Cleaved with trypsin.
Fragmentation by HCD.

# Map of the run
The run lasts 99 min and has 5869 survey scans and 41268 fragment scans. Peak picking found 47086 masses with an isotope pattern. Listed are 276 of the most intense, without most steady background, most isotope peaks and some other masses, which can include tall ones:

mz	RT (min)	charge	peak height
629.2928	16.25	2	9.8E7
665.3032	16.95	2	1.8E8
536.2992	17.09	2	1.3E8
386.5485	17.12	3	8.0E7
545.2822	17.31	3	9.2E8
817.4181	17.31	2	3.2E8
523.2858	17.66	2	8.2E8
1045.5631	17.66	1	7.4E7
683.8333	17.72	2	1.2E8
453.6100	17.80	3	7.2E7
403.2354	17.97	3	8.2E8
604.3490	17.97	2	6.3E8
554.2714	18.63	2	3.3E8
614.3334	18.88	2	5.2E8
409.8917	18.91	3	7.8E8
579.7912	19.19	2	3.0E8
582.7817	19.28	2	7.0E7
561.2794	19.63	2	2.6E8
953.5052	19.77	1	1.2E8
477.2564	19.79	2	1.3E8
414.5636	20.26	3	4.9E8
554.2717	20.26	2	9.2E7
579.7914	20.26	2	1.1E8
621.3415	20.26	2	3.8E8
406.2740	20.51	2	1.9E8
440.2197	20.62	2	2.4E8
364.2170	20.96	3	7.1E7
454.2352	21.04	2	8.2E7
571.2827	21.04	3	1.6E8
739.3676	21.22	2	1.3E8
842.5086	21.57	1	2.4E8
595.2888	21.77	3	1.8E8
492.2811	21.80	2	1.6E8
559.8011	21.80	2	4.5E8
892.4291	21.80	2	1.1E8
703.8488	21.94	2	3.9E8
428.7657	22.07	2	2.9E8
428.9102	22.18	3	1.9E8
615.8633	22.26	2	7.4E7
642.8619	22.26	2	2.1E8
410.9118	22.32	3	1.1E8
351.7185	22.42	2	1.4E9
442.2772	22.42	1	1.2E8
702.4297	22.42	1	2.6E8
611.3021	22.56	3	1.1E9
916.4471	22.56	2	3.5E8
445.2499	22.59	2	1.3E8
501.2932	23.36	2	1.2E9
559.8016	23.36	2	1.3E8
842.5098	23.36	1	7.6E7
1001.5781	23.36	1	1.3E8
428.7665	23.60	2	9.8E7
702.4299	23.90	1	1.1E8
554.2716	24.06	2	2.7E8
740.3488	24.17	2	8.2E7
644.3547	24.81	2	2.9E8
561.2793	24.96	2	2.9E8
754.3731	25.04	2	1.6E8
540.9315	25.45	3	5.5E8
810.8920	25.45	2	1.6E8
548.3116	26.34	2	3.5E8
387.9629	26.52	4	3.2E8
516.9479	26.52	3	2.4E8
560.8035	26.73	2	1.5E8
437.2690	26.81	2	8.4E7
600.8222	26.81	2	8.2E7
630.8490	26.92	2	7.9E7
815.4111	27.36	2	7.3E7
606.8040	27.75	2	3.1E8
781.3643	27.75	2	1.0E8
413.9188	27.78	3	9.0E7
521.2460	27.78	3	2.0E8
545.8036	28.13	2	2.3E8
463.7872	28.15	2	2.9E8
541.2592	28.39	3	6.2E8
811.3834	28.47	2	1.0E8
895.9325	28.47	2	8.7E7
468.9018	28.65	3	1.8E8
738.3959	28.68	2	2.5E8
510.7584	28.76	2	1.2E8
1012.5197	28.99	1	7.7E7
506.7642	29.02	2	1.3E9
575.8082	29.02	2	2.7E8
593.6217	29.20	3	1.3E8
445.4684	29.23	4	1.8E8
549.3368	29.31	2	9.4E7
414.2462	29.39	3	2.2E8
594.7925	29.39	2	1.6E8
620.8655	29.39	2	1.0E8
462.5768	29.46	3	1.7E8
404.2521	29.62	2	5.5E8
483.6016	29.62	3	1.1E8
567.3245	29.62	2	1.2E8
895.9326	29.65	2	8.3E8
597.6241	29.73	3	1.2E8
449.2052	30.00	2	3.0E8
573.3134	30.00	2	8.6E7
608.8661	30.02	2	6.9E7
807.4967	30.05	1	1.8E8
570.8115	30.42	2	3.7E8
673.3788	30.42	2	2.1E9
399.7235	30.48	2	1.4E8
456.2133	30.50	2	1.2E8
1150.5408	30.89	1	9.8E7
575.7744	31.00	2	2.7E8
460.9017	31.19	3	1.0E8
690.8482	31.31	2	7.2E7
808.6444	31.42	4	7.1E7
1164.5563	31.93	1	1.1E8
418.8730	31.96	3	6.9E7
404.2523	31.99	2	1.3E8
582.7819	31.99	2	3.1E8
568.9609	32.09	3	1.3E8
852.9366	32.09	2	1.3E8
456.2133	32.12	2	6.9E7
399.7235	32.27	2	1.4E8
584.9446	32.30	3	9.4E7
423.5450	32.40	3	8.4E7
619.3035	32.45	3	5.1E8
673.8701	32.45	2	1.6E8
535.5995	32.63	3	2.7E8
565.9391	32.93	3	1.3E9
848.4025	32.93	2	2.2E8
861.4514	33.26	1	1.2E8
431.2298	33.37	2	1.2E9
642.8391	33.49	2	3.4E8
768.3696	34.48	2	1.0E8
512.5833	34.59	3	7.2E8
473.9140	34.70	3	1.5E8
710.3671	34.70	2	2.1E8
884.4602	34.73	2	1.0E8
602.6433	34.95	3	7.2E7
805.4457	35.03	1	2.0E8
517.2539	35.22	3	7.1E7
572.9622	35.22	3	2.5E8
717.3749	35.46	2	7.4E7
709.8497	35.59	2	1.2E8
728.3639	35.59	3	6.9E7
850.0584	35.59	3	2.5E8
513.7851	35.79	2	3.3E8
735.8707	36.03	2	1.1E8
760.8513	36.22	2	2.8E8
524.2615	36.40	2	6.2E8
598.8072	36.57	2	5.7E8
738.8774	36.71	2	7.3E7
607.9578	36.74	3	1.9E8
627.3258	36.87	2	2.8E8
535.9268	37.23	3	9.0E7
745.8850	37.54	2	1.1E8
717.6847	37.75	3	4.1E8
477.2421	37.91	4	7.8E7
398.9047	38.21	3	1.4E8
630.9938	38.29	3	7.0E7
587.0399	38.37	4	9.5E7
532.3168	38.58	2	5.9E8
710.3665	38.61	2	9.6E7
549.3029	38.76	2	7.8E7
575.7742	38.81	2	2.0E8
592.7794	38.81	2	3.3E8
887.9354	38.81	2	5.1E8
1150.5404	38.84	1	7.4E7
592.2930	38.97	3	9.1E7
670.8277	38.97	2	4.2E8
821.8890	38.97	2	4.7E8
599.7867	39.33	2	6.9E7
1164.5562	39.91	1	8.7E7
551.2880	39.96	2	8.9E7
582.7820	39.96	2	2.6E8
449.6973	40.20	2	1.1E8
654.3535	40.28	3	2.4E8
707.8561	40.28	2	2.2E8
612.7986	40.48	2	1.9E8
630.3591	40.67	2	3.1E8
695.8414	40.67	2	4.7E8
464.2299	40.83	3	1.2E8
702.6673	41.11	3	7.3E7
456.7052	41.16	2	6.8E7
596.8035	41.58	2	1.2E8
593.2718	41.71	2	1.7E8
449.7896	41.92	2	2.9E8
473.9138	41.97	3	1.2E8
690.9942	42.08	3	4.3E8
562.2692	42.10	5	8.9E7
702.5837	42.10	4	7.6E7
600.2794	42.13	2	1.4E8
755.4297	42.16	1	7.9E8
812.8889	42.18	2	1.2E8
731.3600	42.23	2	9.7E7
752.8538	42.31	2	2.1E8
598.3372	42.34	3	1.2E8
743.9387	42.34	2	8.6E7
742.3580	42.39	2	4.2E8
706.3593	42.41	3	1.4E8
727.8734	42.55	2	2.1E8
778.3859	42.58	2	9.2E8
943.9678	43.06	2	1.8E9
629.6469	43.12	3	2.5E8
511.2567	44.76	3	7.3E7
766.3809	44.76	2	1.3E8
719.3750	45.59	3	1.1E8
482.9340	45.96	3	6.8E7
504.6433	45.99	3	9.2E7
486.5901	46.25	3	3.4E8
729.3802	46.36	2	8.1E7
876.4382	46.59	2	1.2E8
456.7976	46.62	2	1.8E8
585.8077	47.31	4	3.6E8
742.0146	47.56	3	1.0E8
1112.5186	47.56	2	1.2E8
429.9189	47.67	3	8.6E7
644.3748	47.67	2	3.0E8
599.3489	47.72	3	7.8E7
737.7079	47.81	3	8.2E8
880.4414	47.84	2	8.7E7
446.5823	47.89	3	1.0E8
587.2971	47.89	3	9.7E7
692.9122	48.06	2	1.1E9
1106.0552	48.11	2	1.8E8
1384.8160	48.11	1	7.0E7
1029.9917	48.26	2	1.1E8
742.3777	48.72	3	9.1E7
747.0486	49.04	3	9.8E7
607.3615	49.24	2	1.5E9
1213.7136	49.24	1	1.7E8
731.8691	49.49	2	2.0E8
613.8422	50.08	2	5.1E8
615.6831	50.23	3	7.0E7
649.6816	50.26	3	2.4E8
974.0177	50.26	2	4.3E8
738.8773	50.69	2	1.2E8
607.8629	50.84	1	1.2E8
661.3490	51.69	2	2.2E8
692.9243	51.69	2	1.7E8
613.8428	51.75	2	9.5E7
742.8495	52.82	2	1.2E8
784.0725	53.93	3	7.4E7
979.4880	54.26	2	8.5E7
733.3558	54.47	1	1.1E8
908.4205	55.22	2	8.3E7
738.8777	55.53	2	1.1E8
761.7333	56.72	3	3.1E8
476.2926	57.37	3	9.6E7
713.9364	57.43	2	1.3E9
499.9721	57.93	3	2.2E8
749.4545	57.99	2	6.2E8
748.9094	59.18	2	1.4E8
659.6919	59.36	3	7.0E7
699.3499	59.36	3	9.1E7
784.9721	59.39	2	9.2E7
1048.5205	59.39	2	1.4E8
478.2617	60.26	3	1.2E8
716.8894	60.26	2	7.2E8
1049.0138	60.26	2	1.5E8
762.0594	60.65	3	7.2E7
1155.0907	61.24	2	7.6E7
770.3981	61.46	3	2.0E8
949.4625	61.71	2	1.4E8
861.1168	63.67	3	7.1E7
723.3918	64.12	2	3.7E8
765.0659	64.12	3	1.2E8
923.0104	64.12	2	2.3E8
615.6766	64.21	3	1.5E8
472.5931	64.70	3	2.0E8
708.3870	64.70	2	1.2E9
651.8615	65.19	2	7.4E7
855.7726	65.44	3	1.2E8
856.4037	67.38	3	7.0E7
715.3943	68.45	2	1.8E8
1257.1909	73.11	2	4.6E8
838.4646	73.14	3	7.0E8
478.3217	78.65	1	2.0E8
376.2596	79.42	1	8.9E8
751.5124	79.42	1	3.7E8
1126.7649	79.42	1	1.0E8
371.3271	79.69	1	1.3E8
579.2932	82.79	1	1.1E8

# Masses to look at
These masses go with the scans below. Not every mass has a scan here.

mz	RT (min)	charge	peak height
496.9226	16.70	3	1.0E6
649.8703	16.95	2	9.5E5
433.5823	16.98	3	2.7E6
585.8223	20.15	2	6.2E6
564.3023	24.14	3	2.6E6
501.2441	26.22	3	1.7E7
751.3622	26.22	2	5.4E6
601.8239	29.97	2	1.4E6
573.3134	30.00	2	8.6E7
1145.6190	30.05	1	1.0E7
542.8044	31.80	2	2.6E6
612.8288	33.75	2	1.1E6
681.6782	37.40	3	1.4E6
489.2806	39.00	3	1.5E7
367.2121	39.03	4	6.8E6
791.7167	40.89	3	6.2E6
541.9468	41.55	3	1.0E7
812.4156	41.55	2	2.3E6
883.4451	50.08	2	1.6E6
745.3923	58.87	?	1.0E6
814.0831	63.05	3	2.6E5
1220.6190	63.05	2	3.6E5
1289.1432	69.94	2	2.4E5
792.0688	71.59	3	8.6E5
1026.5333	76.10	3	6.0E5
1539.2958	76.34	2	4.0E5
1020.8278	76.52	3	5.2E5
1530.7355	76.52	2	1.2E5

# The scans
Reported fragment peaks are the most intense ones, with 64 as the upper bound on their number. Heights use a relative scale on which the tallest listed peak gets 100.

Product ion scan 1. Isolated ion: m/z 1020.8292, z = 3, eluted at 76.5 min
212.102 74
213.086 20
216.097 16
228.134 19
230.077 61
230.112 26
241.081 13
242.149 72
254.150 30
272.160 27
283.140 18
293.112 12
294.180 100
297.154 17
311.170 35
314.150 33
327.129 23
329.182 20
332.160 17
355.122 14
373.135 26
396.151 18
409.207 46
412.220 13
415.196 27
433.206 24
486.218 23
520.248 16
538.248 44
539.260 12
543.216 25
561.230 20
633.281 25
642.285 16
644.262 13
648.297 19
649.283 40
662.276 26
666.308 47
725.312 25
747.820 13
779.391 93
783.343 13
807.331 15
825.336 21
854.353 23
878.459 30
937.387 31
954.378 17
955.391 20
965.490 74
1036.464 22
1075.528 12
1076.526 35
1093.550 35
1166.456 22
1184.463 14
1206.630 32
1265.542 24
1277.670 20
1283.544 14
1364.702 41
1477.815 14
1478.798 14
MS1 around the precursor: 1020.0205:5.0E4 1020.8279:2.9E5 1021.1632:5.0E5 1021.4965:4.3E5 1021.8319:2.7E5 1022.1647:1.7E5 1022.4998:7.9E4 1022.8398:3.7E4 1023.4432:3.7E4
Interpretation: NDPSFTYEETVQTAISALQSVLQEDFK
Posterior probability: 0.99
Identified fragments:
212.102  int QT-H2O
213.086  int DP
216.097  int QS
228.134  int VQ
230.077  b(2)
230.112  int QT
242.149  int LQ
254.150  int AIS-H2O
272.160  int AIS
293.112  int YE
294.180  y(2)
311.170  int TVQ-H2O
314.150  int PSF-H2O
327.129  b(3)
329.182  int TVQ
332.160  int PSF
355.122  int QED-H2O
373.135  int QED
396.151  b(4)-H2O
409.207  y(3)
433.206  int PSFT
486.218  int LQED
538.248  y(4)
543.216  b(5)-H2O
561.230  b(5)
644.262  b(6)-H2O
648.297  y(5)-H2O
649.283  y(5)-NH3
662.276  b(6)
666.308  y(5)
725.312  int PSFTYE
779.391  y(6)
807.331  b(7)-H2O
825.336  b(7)
878.459  y(7)
954.378  b(8)
965.490  y(8)
1076.526  y(9)-NH3
1093.550  y(9)
1166.456  b(10)-H2O
1184.463  b(10)
1206.630  y(10)
1277.670  y(11)
1283.544  b(11)
1364.702  y(12)

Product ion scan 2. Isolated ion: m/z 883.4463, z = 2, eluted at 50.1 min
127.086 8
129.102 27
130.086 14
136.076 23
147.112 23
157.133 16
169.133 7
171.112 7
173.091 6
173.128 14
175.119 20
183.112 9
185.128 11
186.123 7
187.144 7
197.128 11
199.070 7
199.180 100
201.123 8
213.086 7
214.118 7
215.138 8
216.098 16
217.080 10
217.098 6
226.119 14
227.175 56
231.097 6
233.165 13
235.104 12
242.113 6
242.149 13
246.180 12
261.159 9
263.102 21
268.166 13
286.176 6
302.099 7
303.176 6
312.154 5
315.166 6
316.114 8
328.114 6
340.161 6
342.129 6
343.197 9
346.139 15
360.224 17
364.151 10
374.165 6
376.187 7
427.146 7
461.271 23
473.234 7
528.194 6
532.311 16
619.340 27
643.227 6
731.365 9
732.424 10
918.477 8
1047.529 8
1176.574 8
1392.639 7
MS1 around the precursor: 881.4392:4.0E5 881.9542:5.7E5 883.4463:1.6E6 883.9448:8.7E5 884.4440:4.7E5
Interpretation: unknown

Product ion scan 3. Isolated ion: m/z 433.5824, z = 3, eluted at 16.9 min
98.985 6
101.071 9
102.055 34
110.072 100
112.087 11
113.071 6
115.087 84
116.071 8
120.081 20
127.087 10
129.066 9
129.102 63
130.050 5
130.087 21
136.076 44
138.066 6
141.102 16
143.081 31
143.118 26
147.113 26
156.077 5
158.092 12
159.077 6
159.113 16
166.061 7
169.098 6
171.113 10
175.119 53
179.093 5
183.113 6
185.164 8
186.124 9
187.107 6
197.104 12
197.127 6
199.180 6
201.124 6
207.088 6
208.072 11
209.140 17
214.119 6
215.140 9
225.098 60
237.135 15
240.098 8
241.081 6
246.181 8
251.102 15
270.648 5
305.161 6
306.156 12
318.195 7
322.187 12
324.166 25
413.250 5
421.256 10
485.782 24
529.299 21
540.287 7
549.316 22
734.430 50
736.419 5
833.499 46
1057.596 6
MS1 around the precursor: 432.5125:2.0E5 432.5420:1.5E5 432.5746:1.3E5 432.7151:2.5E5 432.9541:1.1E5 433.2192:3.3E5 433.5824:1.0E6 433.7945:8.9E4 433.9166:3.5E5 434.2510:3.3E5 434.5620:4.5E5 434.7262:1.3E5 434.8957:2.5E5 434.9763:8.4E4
Interpretation: AAVSHVK(+57.02)QVFR
Posterior probability: 0.90
Identified fragments:
101.071  Q immonium
110.072  H immonium
112.087  R-NH3 immonium
115.087  a(2)
120.081  F immonium
143.081  b(2)
143.118  int AV-CO
158.092  y(1)-NH3
159.113  int VS-CO
169.098  int VS-H2O
171.113  int AV
175.119  y(1)
187.107  int VS
197.104  int SH-CO
207.088  int SH-H2O
209.140  int HV-CO
225.098  int SH
237.135  int HV
305.161  y(2)-NH3
306.156  int VSH-H2O
322.187  y(2)
324.166  int VSH
413.250  int VK(+57.02)Q
421.256  y(3)
485.782  y(7)²⁺
529.299  y(8)²⁺
549.316  y(4)
734.430  y(5)
833.499  y(6)
1057.596  y(8)

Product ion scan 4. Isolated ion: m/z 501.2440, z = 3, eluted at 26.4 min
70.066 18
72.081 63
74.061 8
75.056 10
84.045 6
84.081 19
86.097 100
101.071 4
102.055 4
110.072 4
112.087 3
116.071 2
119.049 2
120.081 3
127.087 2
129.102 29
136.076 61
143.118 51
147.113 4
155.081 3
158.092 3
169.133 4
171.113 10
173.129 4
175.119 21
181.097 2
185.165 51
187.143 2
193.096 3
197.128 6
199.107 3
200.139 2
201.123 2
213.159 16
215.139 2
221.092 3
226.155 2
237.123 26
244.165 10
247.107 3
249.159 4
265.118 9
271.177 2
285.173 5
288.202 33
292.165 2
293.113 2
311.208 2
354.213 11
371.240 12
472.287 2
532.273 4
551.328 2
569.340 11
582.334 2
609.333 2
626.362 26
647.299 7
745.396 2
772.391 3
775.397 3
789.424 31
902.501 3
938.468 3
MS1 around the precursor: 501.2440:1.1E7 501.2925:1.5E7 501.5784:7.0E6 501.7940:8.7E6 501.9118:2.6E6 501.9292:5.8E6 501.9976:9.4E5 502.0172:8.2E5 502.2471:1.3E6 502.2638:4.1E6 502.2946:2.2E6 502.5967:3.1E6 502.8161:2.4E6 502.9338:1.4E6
Interpretation: GITYEYKDEDLR
Posterior probability: 0.99
Identified fragments:
74.061  T immonium
84.045  E-H2O immonium
84.081  K-NH3 immonium
86.097  L/I immonium
102.055  E immonium
112.087  R-NH3 immonium
136.076  Y immonium
143.118  a(2)
158.092  y(1)-NH3
171.113  b(2)
175.119  y(1)
187.143  int IT-CO
197.128  int IT-H2O
215.139  int IT
237.123  int TY-CO
244.165  a(3)
247.107  int TY-H2O
265.118  int TY
271.177  y(2)-NH3
288.202  y(2)
292.165  int YK
293.113  int YE
532.273  y(4)
647.299  y(5)
775.397  y(6)
Another precursor seems to contribute: VLYGPTPVR/2 at m/z 501.29, with b(2) 213.159, y(3) 371.240, y(4) 472.287, y(5) 569.340, y(6) 626.362, y(7) 789.424

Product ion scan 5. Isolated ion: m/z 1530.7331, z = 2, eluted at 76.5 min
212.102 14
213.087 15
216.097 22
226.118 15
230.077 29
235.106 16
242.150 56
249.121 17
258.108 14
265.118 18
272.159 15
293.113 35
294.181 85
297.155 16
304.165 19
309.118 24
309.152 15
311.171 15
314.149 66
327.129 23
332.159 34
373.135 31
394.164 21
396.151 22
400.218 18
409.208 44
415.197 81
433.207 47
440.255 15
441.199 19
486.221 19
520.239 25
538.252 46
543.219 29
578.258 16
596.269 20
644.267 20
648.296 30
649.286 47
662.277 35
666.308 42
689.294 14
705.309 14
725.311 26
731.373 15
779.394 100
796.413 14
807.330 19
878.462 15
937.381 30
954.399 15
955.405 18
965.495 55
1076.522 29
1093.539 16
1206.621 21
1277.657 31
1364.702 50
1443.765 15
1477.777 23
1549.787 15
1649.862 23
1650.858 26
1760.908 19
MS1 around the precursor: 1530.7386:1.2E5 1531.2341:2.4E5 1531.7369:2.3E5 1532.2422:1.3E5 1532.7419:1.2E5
The same neutral mass as scan 1, at another charge and at about the same time. Recurring here: that scan's y(5), y(6), y(7), y(8), y(9), y(10), y(11) and y(12).
Interpretation: NDPSFTYEETVQTAISALQSVLQEDFK
Posterior probability: 0.99
Identified fragments:
213.087  int DP
216.097  int QS
230.077  b(2)
235.106  int SF
242.150  int LQ
249.121  int FT
258.108  int QE
265.118  int TY
272.159  int AIS
293.113  int YE
294.181  y(2)
309.118  b(3)-H2O
314.149  int PSF-H2O
327.129  b(3)
332.159  int PSF
373.135  int QED
396.151  b(4)-H2O
400.218  int VQTA
409.208  y(3)
433.207  int PSFT
486.221  int LQED
520.239  y(4)-H2O
538.252  y(4)
543.219  b(5)-H2O
596.269  int PSFTY
644.267  b(6)-H2O
648.296  y(5)-H2O
649.286  y(5)-NH3
662.277  b(6)
666.308  y(5)
725.311  int PSFTYE
779.394  y(6)
807.330  b(7)-H2O
878.462  y(7)
965.495  y(8)
1076.522  y(9)-NH3
1093.539  y(9)
1206.621  y(10)
1277.657  y(11)
1364.702  y(12)
1477.777  y(13)
1649.862  y(15)
1650.858  y(15) isotope
1760.908  y(16)-NH3

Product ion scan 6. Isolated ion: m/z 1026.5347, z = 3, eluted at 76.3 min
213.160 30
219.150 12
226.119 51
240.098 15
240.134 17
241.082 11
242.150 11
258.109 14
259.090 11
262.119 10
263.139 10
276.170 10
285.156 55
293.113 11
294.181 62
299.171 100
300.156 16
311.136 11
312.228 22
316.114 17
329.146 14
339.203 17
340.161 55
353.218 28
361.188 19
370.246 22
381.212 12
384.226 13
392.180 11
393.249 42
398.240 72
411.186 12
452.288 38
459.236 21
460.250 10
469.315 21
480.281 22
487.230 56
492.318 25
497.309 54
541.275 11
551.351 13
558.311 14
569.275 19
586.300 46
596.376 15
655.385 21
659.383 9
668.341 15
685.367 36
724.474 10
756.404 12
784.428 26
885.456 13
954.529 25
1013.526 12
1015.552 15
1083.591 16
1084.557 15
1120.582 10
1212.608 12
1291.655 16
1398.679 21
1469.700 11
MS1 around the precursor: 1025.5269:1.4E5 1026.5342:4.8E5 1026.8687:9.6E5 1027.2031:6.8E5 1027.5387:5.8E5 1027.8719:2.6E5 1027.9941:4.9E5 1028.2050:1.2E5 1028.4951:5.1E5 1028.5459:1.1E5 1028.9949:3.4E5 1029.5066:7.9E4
Interpretation: GQLVVVPQNFVVAEQAGEEEGLEYVVFK
Posterior probability: 0.99
Identified fragments:
240.098  int AGE-H2O
258.109  int AGE
276.170  y(2)-H2O
294.181  y(2)
299.171  b(3)
300.156  int VAE
311.136  int AEQ-H2O
312.228  int LVV
316.114  int GEE
329.146  int AEQ
340.161  int PQN
361.188  int NFV
370.246  a(4)
381.212  b(4)-NH3
392.180  int EYV
393.249  y(3)
398.240  b(4)
469.315  a(5)
480.281  b(5)-NH3
487.230  int PQNF
492.318  y(4)
497.309  b(5)
586.300  int PQNFV
596.376  b(6)
655.385  y(5)
685.367  int PQNFVV
784.428  y(6)
954.529  y(8)
1212.608  y(10)
1398.679  y(12)

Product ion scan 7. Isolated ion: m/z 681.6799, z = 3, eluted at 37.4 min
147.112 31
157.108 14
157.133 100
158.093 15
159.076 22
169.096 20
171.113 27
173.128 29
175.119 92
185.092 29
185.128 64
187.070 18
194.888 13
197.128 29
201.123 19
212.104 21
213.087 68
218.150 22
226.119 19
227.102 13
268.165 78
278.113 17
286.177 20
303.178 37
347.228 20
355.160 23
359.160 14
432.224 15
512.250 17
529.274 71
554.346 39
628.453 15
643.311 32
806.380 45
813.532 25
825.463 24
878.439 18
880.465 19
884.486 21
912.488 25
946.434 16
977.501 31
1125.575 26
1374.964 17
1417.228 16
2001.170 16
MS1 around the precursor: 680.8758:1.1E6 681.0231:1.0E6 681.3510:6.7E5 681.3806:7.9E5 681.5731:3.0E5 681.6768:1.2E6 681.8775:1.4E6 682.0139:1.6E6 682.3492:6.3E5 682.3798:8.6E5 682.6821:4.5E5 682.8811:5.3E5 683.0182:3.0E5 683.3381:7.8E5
Interpretation: RLNIGPSSSPDIYNPEAGR
Posterior probability: 0.99
Identified fragments:
157.108  y(1)-H2O
158.093  y(1)-NH3
175.119  y(1)
268.165  int IGP
303.178  y(3)
355.160  int PEAG
359.160  int PSSS
432.224  y(4)
512.250  y(5)-NH3
529.274  y(5)
554.346  b(5)
643.311  y(6)
806.380  y(7)
825.463  b(8)
912.488  b(9)

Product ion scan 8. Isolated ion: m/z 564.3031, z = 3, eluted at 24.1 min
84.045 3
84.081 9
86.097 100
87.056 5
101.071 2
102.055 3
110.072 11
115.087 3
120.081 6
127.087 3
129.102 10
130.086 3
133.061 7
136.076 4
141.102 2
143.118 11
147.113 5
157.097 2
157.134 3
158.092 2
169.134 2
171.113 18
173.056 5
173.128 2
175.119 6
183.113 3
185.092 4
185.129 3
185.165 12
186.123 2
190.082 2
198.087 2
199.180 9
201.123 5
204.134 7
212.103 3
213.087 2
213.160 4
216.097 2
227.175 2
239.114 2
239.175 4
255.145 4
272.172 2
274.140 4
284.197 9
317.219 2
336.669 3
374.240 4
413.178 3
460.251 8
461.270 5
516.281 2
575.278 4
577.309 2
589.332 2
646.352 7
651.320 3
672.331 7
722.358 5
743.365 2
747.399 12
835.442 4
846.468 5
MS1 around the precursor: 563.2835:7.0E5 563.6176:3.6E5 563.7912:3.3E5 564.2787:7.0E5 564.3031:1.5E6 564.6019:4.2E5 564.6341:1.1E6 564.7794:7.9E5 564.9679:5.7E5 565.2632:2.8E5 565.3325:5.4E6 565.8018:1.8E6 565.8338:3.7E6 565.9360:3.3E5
Interpretation: AASQHGVALIAPDTSPR
Posterior probability: 0.99
Identified fragments:
84.045  Q-NH3 immonium
86.097  L/I immonium
101.071  Q immonium
110.072  H immonium
115.087  a(2)
129.102  int GV-CO
143.118  int VA-CO
157.097  int GV
157.134  int AL-CO
158.092  y(1)-NH3
171.113  int VA
175.119  y(1)
185.092  int SP
185.129  int AL
198.087  int SQ-H2O
199.180  int LI-CO
212.103  b(3)-H2O
213.087  int PD
216.097  int SQ
227.175  int LI
239.114  b(5)-H2O²⁺
255.145  y(2)-NH3
272.172  y(2)
284.197  int VAL
336.669  y(6)²⁺
460.251  y(4)
575.278  y(5)
651.320  b(7)
672.331  y(6)
722.358  b(8)
743.365  y(7)
835.442  b(9)

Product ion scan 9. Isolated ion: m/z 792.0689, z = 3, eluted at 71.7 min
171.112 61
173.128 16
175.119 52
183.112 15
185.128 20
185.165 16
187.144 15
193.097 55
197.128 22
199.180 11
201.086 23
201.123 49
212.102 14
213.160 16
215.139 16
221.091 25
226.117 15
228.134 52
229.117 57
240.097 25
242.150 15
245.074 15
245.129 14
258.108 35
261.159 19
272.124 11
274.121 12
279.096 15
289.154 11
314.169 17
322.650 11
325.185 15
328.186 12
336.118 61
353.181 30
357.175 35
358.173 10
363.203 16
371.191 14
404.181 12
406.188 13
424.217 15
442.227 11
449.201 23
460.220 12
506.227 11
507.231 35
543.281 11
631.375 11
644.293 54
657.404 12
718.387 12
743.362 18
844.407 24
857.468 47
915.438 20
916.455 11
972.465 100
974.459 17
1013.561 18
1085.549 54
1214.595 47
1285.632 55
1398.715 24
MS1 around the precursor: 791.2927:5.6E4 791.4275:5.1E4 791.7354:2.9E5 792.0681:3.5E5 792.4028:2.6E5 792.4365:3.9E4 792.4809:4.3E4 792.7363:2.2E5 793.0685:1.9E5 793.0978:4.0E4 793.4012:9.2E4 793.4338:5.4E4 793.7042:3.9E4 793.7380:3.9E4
Interpretation: GIGYDIVEELAELGATVHTC(+57.02)AR
Posterior probability: 0.90
Identified fragments:
171.112  b(2)
173.128  int TV-CO
175.119  y(1)
183.112  int TV-H2O
185.128  int LA
185.165  int IV-CO
193.097  int GY-CO
201.086  int AE
201.123  int TV
213.160  int IV
221.091  int GY
228.134  b(3)
229.117  int DI
242.150  int LGA
279.096  int YD
314.169  int ELA
322.650  y(5)²⁺
328.186  int DIV
336.118  int GYD
371.191  int AELG
406.188  y(3)
449.201  int IGYD
506.227  b(5)
507.231  y(4)
543.281  y(10)²⁺
644.293  y(5)
743.362  y(6)
844.407  y(7)
915.438  y(8)
972.465  y(9)
1085.549  y(10)
1214.595  y(11)
1285.632  y(12)
1398.715  y(13)

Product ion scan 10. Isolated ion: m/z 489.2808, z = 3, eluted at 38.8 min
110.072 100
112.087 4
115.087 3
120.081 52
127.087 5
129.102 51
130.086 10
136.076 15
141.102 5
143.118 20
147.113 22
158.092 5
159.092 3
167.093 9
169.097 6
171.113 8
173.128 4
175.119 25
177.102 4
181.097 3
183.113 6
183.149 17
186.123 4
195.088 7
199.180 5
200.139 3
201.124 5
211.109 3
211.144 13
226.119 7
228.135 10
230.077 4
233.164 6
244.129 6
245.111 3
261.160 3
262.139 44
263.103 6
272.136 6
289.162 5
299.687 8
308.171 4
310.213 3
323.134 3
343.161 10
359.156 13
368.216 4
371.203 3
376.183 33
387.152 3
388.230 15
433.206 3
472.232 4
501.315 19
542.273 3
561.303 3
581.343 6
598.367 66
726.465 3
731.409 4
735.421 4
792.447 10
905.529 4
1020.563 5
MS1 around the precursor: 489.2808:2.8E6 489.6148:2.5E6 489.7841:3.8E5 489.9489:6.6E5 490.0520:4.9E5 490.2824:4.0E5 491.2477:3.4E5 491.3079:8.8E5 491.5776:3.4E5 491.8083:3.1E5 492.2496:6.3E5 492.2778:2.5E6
Interpretation: KGLFDLGHPLVNR
Posterior probability: 0.99
Identified fragments:
110.072  H immonium
112.087  R-NH3 immonium
120.081  F immonium
141.102  b(3)-H2O²⁺
143.118  int GL-CO
158.092  y(1)-NH3
167.093  int GH-CO
169.097  b(2)-NH3
171.113  int GL
175.119  y(1)
183.149  int PL-CO
186.123  b(2)
195.088  int GH
211.144  int PL
233.164  int LF-CO
261.160  int LF
263.103  int FD
272.136  y(2)-NH3
289.162  y(2)
299.687  y(5)²⁺
308.171  int LGH
310.213  int PLV
368.216  y(6)²⁺
371.203  y(3)-NH3
388.230  y(3)
433.206  int GLFD
501.315  y(4)
561.303  b(5)
581.343  y(5)-NH3
598.367  y(5)
731.409  b(7)
735.421  y(6)
792.447  y(7)
905.529  y(8)
1020.563  y(9)

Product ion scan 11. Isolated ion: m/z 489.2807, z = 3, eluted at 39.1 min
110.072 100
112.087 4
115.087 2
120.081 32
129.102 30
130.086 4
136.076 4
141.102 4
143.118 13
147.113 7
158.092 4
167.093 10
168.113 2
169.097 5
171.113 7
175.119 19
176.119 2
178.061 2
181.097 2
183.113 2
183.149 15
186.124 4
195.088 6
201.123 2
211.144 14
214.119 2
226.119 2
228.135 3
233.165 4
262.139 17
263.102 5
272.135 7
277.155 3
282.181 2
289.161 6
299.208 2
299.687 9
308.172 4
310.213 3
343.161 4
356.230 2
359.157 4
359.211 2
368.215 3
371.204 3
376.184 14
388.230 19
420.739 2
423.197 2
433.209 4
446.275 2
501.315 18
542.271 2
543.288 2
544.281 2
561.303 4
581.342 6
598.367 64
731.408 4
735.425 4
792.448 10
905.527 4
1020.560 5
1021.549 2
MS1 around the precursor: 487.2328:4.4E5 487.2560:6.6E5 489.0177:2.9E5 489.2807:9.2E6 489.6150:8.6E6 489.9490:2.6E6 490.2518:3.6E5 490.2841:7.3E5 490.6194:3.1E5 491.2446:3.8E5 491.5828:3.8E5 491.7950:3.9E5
The same precursor as scan 10 and at about the same time. Recurring here: that scan's y(4), y(5), y(5)²⁺, y(6), y(6)²⁺, y(7), y(8) and y(9).
Interpretation: KGLFDLGHPLVNR
Posterior probability: 0.99
Identified fragments:
110.072  H immonium
112.087  R-NH3 immonium
120.081  F immonium
141.102  b(3)-H2O²⁺
143.118  int GL-CO
158.092  y(1)-NH3
167.093  int GH-CO
168.113  b(2)-H2O
169.097  b(2)-NH3
171.113  int GL
175.119  y(1)
183.149  int PL-CO
186.124  b(2)
195.088  int GH
211.144  int PL
214.119  int VN
263.102  int FD
272.135  y(2)-NH3
282.181  b(3)-NH3
289.161  y(2)
299.208  b(3)
299.687  y(5)²⁺
308.172  int LGH
310.213  int PLV
368.215  y(6)²⁺
371.204  y(3)-NH3
376.184  int LFD
388.230  y(3)
423.197  int DLGH
433.209  int GLFD
446.275  b(4)
501.315  y(4)
543.288  b(5)-H2O
544.281  b(5)-NH3
561.303  b(5)
581.342  y(5)-NH3
598.367  y(5)
731.408  b(7)
735.425  y(6)
792.448  y(7)
905.527  y(8)
1020.560  y(9)

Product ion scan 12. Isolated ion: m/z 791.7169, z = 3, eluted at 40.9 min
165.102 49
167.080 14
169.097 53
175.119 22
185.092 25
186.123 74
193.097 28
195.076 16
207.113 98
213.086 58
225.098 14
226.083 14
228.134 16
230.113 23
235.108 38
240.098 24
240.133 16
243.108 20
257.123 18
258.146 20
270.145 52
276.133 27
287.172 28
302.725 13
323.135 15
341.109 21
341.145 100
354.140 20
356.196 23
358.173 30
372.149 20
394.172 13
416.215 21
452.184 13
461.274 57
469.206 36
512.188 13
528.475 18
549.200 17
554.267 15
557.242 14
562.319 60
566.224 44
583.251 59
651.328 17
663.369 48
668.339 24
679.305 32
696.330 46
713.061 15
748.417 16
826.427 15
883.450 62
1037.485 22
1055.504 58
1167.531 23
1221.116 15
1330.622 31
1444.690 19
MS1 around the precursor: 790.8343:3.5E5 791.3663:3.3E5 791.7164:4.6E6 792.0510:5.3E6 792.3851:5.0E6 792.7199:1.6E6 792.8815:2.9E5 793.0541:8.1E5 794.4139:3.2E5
Interpretation: FSPDQQNLIFQGDGYTTK(+57.02)EK
Posterior probability: 0.35
Identified fragments:
207.113  a(2)
235.108  b(2)
258.146  y(2)-H2O
341.145  int PDQ
372.149  int DQQ
416.215  int TK(+57.02)E
461.274  y(3)
469.206  int PDQQ
557.242  b(5)-H2O
562.319  y(4)
583.251  int PDQQN
663.369  y(5)
696.330  int PDQQNL
826.427  y(6)
883.450  y(7)
1037.485  y(9)-H2O
1055.504  y(9)
1330.622  y(11)

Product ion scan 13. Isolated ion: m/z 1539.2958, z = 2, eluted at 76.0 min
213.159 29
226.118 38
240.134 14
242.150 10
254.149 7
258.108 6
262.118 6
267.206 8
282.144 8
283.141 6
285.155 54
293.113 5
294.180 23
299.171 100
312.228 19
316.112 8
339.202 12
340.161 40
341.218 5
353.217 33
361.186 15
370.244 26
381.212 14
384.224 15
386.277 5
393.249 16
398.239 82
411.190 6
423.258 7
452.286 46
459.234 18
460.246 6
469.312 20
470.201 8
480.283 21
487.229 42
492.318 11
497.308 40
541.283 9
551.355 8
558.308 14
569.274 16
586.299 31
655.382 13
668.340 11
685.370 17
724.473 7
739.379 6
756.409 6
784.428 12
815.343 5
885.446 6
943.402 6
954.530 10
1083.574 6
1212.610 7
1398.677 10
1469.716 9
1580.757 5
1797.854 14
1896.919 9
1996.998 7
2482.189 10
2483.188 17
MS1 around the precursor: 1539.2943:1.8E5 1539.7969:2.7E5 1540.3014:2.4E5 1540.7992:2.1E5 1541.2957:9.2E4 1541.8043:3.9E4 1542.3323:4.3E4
Same neutral mass as scan 6, at another charge and at about the same time. The peaks in common include that scan's y(2), y(3), y(4), y(5), y(6), y(8), y(10) and y(12).
Interpretation: GQLVVVPQNFVVAEQAGEEEGLEYVVFK
Posterior probability: 0.99
Identified fragments:
258.108  int AGE
282.144  b(3)-NH3
294.180  y(2)
299.171  b(3)
312.228  int LVV
316.112  int GEE
340.161  int PQN
341.218  int QLV
361.186  int NFV
370.244  a(4)
381.212  b(4)-NH3
393.249  y(3)
398.239  b(4)
469.312  a(5)
480.283  b(5)-NH3
487.229  int PQNF
492.318  y(4)
497.308  b(5)
586.299  int PQNFV
655.382  y(5)
685.370  int PQNFVV
784.428  y(6)
954.530  y(8)
1083.574  y(9)
1212.610  y(10)
1398.677  y(12)
1469.716  y(13)
1580.757  y(14)-NH3
1797.854  y(16)
1896.919  y(17)

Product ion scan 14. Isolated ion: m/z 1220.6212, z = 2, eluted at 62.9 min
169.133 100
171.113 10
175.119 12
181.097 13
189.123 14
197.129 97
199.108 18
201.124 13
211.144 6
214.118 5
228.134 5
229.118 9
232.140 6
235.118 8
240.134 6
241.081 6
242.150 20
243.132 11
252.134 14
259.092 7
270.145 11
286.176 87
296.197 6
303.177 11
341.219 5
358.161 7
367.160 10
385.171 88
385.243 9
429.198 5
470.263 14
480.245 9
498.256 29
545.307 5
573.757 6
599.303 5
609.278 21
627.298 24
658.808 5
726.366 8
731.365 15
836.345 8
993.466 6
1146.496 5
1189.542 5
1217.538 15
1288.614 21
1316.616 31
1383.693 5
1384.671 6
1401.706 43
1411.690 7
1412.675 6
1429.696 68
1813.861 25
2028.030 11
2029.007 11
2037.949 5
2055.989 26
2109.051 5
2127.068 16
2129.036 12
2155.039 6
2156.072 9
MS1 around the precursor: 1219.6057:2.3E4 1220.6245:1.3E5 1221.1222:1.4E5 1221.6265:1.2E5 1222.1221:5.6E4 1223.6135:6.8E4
Interpretation: EEEEYRPAAAAVLPTADIEVPVA
Posterior probability: 0.90
Identified fragments:
171.113  y(2)-H2O
189.123  y(2)
214.118  int AAA
240.134  int PAA
241.081  b(2)-H2O
242.150  int AAV
252.134  int PTA-H2O
259.092  b(2)
270.145  int PTA
286.176  y(3)
296.197  int VPV
358.161  int DIE
385.171  int PTAD
385.243  y(4)
429.198  int ADIE
498.256  int PTADI
609.278  b(11)²⁺
627.298  int PTADIE
658.808  b(12)²⁺
836.345  b(6)
1146.496  b(10)
1189.542  a(11)
1217.538  b(11)
1288.614  a(12)
1316.616  b(12)
1401.706  a(13)
1411.690  b(13)-H2O
1412.675  b(13)-NH3
1429.696  b(13)
1813.861  b(17)
2037.949  b(19)-H2O
2055.989  b(19)
2127.068  a(20)
2155.039  b(20)

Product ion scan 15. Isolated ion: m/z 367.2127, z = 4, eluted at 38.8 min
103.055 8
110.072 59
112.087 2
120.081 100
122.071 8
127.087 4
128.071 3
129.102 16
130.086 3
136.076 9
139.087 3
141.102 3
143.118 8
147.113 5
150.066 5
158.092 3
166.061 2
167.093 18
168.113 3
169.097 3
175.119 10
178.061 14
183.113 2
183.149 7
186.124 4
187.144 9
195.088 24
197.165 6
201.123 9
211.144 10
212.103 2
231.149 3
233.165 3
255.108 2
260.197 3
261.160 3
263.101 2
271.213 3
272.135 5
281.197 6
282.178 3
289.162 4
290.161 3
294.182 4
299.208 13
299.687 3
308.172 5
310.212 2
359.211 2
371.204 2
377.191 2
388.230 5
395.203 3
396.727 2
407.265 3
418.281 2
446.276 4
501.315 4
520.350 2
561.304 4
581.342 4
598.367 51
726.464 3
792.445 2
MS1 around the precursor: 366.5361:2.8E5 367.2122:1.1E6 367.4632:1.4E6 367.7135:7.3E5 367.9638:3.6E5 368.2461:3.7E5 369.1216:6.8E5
Same neutral mass as scan 10, at another charge and at about the same time. Shared peaks include that scan's b(5), y(1), y(2), y(3), y(4), y(5), y(5)²⁺ and y(7).
Interpretation: KGLFDLGHPLVNR
Posterior probability: 0.99
Identified fragments:
110.072  H immonium
112.087  R-NH3 immonium
120.081  F immonium
141.102  b(3)-H2O²⁺
158.092  y(1)-NH3
167.093  int GH-CO
168.113  b(2)-H2O
169.097  b(2)-NH3
175.119  y(1)
183.149  int PL-CO
186.124  b(2)
195.088  int GH
211.144  int PL
233.165  int LF-CO
261.160  int LF
263.101  int FD
271.213  a(3)
272.135  y(2)-NH3
281.197  b(3)-H2O
282.178  b(3)-NH3
289.162  y(2)
290.161  b(8)³⁺
299.208  b(3)
299.687  y(5)²⁺
308.172  int LGH
310.212  int PLV
371.204  y(3)-NH3
388.230  y(3)
396.727  y(7)²⁺
418.281  a(4)
446.276  b(4)
501.315  y(4)
561.304  b(5)
581.342  y(5)-NH3
598.367  y(5)
792.445  y(7)

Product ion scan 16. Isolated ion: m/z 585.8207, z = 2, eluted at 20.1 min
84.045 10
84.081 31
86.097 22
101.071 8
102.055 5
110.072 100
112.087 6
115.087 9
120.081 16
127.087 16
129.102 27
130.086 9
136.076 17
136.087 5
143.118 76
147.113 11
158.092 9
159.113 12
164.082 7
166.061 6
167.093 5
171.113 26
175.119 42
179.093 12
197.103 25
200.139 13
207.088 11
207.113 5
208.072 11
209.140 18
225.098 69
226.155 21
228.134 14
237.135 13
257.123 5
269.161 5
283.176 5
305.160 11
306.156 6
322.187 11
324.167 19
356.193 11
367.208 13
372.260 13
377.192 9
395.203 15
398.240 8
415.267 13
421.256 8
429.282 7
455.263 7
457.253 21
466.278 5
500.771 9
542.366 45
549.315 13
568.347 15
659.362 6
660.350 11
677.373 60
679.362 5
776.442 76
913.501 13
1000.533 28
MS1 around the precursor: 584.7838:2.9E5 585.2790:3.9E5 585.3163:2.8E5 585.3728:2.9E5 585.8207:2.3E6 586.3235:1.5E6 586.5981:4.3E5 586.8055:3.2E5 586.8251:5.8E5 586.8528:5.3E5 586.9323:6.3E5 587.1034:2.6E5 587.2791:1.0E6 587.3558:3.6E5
Interpretation: AVSHVQQVFR
Posterior probability: 0.99
Identified fragments:
84.045  Q-NH3 immonium
101.071  Q immonium
110.072  H immonium
112.087  R-NH3 immonium
120.081  F immonium
143.118  a(2)
158.092  y(1)-NH3
171.113  b(2)
175.119  y(1)
197.103  int SH-CO
200.139  int VQ-CO
207.088  int SH-H2O
209.140  int HV-CO
225.098  int SH
228.134  int VQ
237.135  int HV
257.123  int QQ
305.160  y(2)-NH3
306.156  int VSH-H2O
322.187  y(2)
324.167  int VSH
356.193  int VQQ
367.208  a(4)
377.192  b(4)-H2O
395.203  b(4)
421.256  y(3)
455.263  int VQQV
457.253  y(7)²⁺
500.771  y(8)²⁺
549.315  y(4)
660.350  y(5)-NH3
677.373  y(5)
776.442  y(6)
913.501  y(7)
1000.533  y(8)

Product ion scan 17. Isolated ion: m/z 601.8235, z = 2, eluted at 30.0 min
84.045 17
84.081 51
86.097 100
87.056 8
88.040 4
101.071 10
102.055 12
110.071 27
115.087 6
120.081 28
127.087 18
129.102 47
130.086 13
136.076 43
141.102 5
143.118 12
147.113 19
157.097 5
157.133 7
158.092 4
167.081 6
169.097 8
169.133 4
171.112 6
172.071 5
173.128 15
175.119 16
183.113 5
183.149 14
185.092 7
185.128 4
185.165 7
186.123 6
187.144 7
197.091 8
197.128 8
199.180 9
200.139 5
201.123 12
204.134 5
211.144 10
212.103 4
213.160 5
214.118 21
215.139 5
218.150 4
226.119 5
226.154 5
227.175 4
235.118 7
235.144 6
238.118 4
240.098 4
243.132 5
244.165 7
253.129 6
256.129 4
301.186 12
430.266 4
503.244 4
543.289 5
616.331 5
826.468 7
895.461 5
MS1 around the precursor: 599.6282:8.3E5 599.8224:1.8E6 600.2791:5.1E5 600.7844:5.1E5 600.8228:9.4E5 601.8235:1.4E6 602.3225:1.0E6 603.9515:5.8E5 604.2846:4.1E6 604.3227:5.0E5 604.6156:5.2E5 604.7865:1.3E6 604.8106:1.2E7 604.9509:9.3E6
Interpretation: VNYPIISD(+57.02)PK
Posterior probability: 0.75
Identified fragments:
84.081  K-NH3 immonium
86.097  L/I immonium
87.056  N immonium
129.102  y(1)-H2O
130.086  y(1)-NH3
136.076  Y immonium
147.113  y(1)
186.123  a(2)
197.091  b(2)-NH3
214.118  b(2)
226.154  y(2)-H2O
244.165  y(2)
503.244  y(4)
543.289  y(9)-H2O²⁺
616.331  y(5)
826.468  y(7)

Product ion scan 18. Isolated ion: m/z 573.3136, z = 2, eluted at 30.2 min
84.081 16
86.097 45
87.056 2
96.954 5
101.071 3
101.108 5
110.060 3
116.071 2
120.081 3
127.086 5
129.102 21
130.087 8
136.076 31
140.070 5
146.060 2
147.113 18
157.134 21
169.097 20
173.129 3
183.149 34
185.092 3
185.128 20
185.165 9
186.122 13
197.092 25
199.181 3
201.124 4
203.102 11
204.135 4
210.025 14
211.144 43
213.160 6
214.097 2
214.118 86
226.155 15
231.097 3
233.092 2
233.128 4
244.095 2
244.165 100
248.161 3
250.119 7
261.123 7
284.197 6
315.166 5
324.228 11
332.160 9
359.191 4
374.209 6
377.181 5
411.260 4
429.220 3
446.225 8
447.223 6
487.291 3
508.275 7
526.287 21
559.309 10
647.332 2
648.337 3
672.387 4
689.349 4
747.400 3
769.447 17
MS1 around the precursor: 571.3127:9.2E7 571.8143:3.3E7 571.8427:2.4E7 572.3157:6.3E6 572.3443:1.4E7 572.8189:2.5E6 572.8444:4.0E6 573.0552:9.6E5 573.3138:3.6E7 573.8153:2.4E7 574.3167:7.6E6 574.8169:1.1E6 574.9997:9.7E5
Interpretation: VNYPIISDPK
Posterior probability: 0.99
Identified fragments:
84.081  K-NH3 immonium
86.097  L/I immonium
87.056  N immonium
101.108  K immonium
129.102  y(1)-H2O
130.087  y(1)-NH3
136.076  Y immonium
147.113  y(1)
173.129  int IS-CO
183.149  int PI-CO
186.122  a(2)
197.092  b(2)-NH3
201.124  int IS
211.144  int PI
214.118  b(2)
226.155  y(2)-H2O
233.128  int YP-CO
244.165  y(2)
261.123  int YP
324.228  int PII
359.191  y(3)
374.209  int YPI
377.181  b(3)
411.260  int PIIS
446.225  y(4)
487.291  int YPII
526.287  int PIISD
559.309  y(5)
672.387  y(6)
769.447  y(7)

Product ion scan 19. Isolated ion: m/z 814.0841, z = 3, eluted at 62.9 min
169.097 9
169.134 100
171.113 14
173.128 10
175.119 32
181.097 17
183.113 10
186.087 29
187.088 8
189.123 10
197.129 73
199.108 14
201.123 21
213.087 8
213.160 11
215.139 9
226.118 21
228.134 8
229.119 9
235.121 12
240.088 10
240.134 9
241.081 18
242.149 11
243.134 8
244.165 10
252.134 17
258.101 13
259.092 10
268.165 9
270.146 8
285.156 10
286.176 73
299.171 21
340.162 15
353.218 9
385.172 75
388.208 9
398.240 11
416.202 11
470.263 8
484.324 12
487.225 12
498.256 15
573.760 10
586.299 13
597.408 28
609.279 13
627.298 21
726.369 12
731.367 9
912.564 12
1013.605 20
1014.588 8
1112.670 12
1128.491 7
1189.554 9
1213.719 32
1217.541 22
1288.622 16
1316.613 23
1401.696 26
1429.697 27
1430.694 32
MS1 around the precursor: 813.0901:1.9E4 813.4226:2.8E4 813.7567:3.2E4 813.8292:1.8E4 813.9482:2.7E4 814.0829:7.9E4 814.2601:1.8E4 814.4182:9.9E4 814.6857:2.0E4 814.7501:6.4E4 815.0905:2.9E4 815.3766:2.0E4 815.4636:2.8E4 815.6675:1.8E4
The same neutral mass as scan 14, at another charge and at about the same time. Shared peaks include scan 14's b(2), b(11), b(11)²⁺, b(12), b(13), y(2) and y(3).
Interpretation: EEEEYRPAAAAVLPTADIEVPVA
Posterior probability: 0.90
Identified fragments:
171.113  y(2)-H2O
189.123  y(2)
241.081  b(2)-H2O
259.092  b(2)
268.165  y(3)-H2O
286.176  y(3)
573.760  b(10)²⁺
609.279  b(11)²⁺
1128.491  b(10)-H2O
1189.554  a(11)
1217.541  b(11)
1288.622  a(12)
1316.613  b(12)
1401.696  a(13)
1429.697  b(13)
1430.694  b(13) isotope

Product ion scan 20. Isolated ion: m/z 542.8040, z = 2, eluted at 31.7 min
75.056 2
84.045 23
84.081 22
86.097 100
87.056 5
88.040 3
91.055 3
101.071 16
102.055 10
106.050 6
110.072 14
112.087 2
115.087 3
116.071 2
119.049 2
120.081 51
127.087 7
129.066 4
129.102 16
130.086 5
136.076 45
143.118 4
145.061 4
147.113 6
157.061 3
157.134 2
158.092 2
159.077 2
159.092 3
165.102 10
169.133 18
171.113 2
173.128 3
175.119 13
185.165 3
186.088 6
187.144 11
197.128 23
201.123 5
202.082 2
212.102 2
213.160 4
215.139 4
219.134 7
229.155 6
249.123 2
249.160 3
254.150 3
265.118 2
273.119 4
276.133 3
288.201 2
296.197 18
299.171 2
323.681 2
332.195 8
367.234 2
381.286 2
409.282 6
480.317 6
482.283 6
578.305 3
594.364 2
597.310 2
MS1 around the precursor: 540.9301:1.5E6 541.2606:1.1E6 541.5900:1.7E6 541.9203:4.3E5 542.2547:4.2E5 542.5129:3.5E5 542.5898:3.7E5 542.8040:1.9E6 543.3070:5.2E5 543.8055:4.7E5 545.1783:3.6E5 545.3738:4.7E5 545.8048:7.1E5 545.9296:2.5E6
Interpretation: PVVIANSGQLS
Posterior probability: 0.99
Identified fragments:
84.045  Q-NH3 immonium
86.097  L/I immonium
87.056  N immonium
88.040  y(1)-H2O
101.071  Q immonium
106.050  y(1)
169.133  a(2)
197.128  b(2)
201.123  y(2)-H2O
219.134  y(2)
273.119  int ANS
296.197  b(3)
299.171  int IAN
381.286  a(4)
409.282  b(4)
480.317  b(5)
594.364  b(6)

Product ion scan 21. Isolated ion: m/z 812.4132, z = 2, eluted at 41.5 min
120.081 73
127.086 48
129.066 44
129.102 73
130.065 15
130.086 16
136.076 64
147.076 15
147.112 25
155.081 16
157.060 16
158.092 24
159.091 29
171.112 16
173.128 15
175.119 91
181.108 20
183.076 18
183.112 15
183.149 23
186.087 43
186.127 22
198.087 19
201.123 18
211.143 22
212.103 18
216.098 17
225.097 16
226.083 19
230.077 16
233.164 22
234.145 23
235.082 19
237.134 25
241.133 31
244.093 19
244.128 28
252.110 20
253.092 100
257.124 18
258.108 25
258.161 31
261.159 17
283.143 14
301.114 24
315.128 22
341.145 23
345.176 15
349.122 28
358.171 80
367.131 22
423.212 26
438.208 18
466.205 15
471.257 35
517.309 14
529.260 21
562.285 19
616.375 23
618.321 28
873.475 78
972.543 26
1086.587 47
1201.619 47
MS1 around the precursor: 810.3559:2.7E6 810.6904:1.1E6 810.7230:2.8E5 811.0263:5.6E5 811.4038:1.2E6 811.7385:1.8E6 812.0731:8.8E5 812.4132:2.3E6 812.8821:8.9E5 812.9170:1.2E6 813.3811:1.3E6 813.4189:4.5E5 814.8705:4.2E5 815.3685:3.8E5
Interpretation: WVHDNVGAEVAASLR
Posterior probability: 0.99
Identified fragments:
158.092  y(1)-NH3
159.091  W immonium
175.119  y(1)
258.108  int GAE
258.161  a(2)
423.212  b(3)
466.205  int VHDN
517.309  y(5)
616.375  y(6)
873.475  y(9)
972.543  y(10)
1086.587  y(11)
1201.619  y(12)

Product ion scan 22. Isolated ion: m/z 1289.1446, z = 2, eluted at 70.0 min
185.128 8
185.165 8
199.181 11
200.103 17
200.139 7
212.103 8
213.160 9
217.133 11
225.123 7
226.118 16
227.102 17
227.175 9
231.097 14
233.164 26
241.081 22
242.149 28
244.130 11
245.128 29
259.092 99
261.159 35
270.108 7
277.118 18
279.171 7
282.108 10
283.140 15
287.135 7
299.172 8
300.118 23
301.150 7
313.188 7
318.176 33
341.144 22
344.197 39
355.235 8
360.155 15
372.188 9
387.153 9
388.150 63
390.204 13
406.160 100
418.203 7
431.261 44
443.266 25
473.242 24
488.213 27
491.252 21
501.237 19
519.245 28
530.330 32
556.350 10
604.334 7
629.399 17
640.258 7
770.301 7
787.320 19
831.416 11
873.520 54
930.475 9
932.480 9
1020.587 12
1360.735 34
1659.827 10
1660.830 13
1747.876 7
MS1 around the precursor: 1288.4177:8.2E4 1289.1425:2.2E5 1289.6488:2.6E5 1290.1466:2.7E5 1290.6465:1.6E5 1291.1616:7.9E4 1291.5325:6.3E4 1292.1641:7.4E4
Interpretation: EEFLIQASPSDPENFPFVVLGNK
Posterior probability: 0.50
Also possible: EEFLIQASPSDPENFPFVVIGNK 0.50
Identified fragments under the best match:
185.165  int VL-CO
199.181  int LI-CO
200.103  int QA
213.160  int VL
217.133  int FP-CO
227.102  int PE
227.175  int LI
231.097  a(2)
241.081  b(2)-H2O
242.149  int IQ
244.130  y(2)-NH3
245.128  int FP
259.092  b(2)
261.159  y(2)
277.118  int EF
282.108  int PSD-H2O
287.135  int QAS
300.118  int PSD
301.150  y(3)-NH3
313.188  int IQA
318.176  y(3)
341.144  int PEN
344.197  int PFV
355.235  int LIQ
387.153  int SPSD
388.150  b(3)-H2O
390.204  int EFL
406.160  b(3)
431.261  y(4)
443.266  int PFVV
488.213  int PENF
491.252  a(4)
501.237  b(4)-H2O
519.245  b(4)
530.330  y(5)
556.350  int PFVVL
629.399  y(6)
640.258  int PSDPEN
831.416  b(7)
873.520  y(8)
1020.587  y(9)
1360.735  y(12)
1659.827  y(15)
1660.830  y(15) isotope

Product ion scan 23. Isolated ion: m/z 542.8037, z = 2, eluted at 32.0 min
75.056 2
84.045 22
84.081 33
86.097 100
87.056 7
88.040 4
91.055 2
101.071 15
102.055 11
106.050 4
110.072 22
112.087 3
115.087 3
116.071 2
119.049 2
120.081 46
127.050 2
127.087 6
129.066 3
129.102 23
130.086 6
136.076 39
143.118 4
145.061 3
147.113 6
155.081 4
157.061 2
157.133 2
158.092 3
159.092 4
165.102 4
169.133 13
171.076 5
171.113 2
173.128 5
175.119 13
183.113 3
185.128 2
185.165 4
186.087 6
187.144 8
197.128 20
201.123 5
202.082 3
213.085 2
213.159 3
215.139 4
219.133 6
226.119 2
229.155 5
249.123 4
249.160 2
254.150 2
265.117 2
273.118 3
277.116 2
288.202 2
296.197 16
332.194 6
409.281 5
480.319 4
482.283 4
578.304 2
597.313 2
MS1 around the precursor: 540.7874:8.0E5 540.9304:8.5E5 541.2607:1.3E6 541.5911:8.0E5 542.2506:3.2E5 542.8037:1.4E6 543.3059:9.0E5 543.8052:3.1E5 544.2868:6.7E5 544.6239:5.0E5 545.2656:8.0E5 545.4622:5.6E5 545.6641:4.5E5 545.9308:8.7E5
The same precursor as scan 20 and at about the same time. Recurring here: scan 20's b(2), b(3), b(4), b(5), y(1) and y(2).
Interpretation: PVVIANSGQLS
Posterior probability: 0.75
Identified fragments:
84.045  Q-NH3 immonium
86.097  L/I immonium
87.056  N immonium
88.040  y(1)-H2O
101.071  Q immonium
106.050  y(1)
169.133  a(2)
197.128  b(2)
201.123  y(2)-H2O
219.133  y(2)
273.118  int ANS
296.197  b(3)
409.281  b(4)
480.319  b(5)

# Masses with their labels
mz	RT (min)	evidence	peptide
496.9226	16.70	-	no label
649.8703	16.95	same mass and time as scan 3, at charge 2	AAVSHVK(+57.02)QVFR
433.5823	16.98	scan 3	AAVSHVK(+57.02)QVFR
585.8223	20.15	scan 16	AVSHVQQVFR
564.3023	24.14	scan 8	AASQHGVALIAPDTSPR
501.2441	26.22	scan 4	GITYEYKDEDLR
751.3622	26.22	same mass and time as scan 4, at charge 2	GITYEYKDEDLR
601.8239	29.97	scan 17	VNYPIISD(+57.02)PK (uncertain)
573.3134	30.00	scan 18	VNYPIISDPK
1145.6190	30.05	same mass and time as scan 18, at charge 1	VNYPIISDPK
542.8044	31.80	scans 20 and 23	PVVIANSGQLS
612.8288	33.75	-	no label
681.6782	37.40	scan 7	RLNIGPSSSPDIYNPEAGR
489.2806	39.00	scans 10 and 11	KGLFDLGHPLVNR
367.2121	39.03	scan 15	KGLFDLGHPLVNR
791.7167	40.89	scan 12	FSPDQQNLIFQGDGYTTK(+57.02)EK (only a guess)
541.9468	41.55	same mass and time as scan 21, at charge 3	WVHDNVGAEVAASLR
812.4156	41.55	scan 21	WVHDNVGAEVAASLR
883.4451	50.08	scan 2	no label
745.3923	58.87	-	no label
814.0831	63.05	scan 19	EEEEYRPAAAAVLPTADIEVPVA
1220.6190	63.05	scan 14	EEEEYRPAAAAVLPTADIEVPVA
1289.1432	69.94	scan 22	EEFLIQASPSDPENFPFVVLGNK (I or L uncertain)
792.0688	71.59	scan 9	GIGYDIVEELAELGATVHTC(+57.02)AR
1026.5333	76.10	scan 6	GQLVVVPQNFVVAEQAGEEEGLEYVVFK
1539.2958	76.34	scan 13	GQLVVVPQNFVVAEQAGEEEGLEYVVFK
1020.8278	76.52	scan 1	NDPSFTYEETVQTAISALQSVLQEDFK
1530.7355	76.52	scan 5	NDPSFTYEETVQTAISALQSVLQEDFK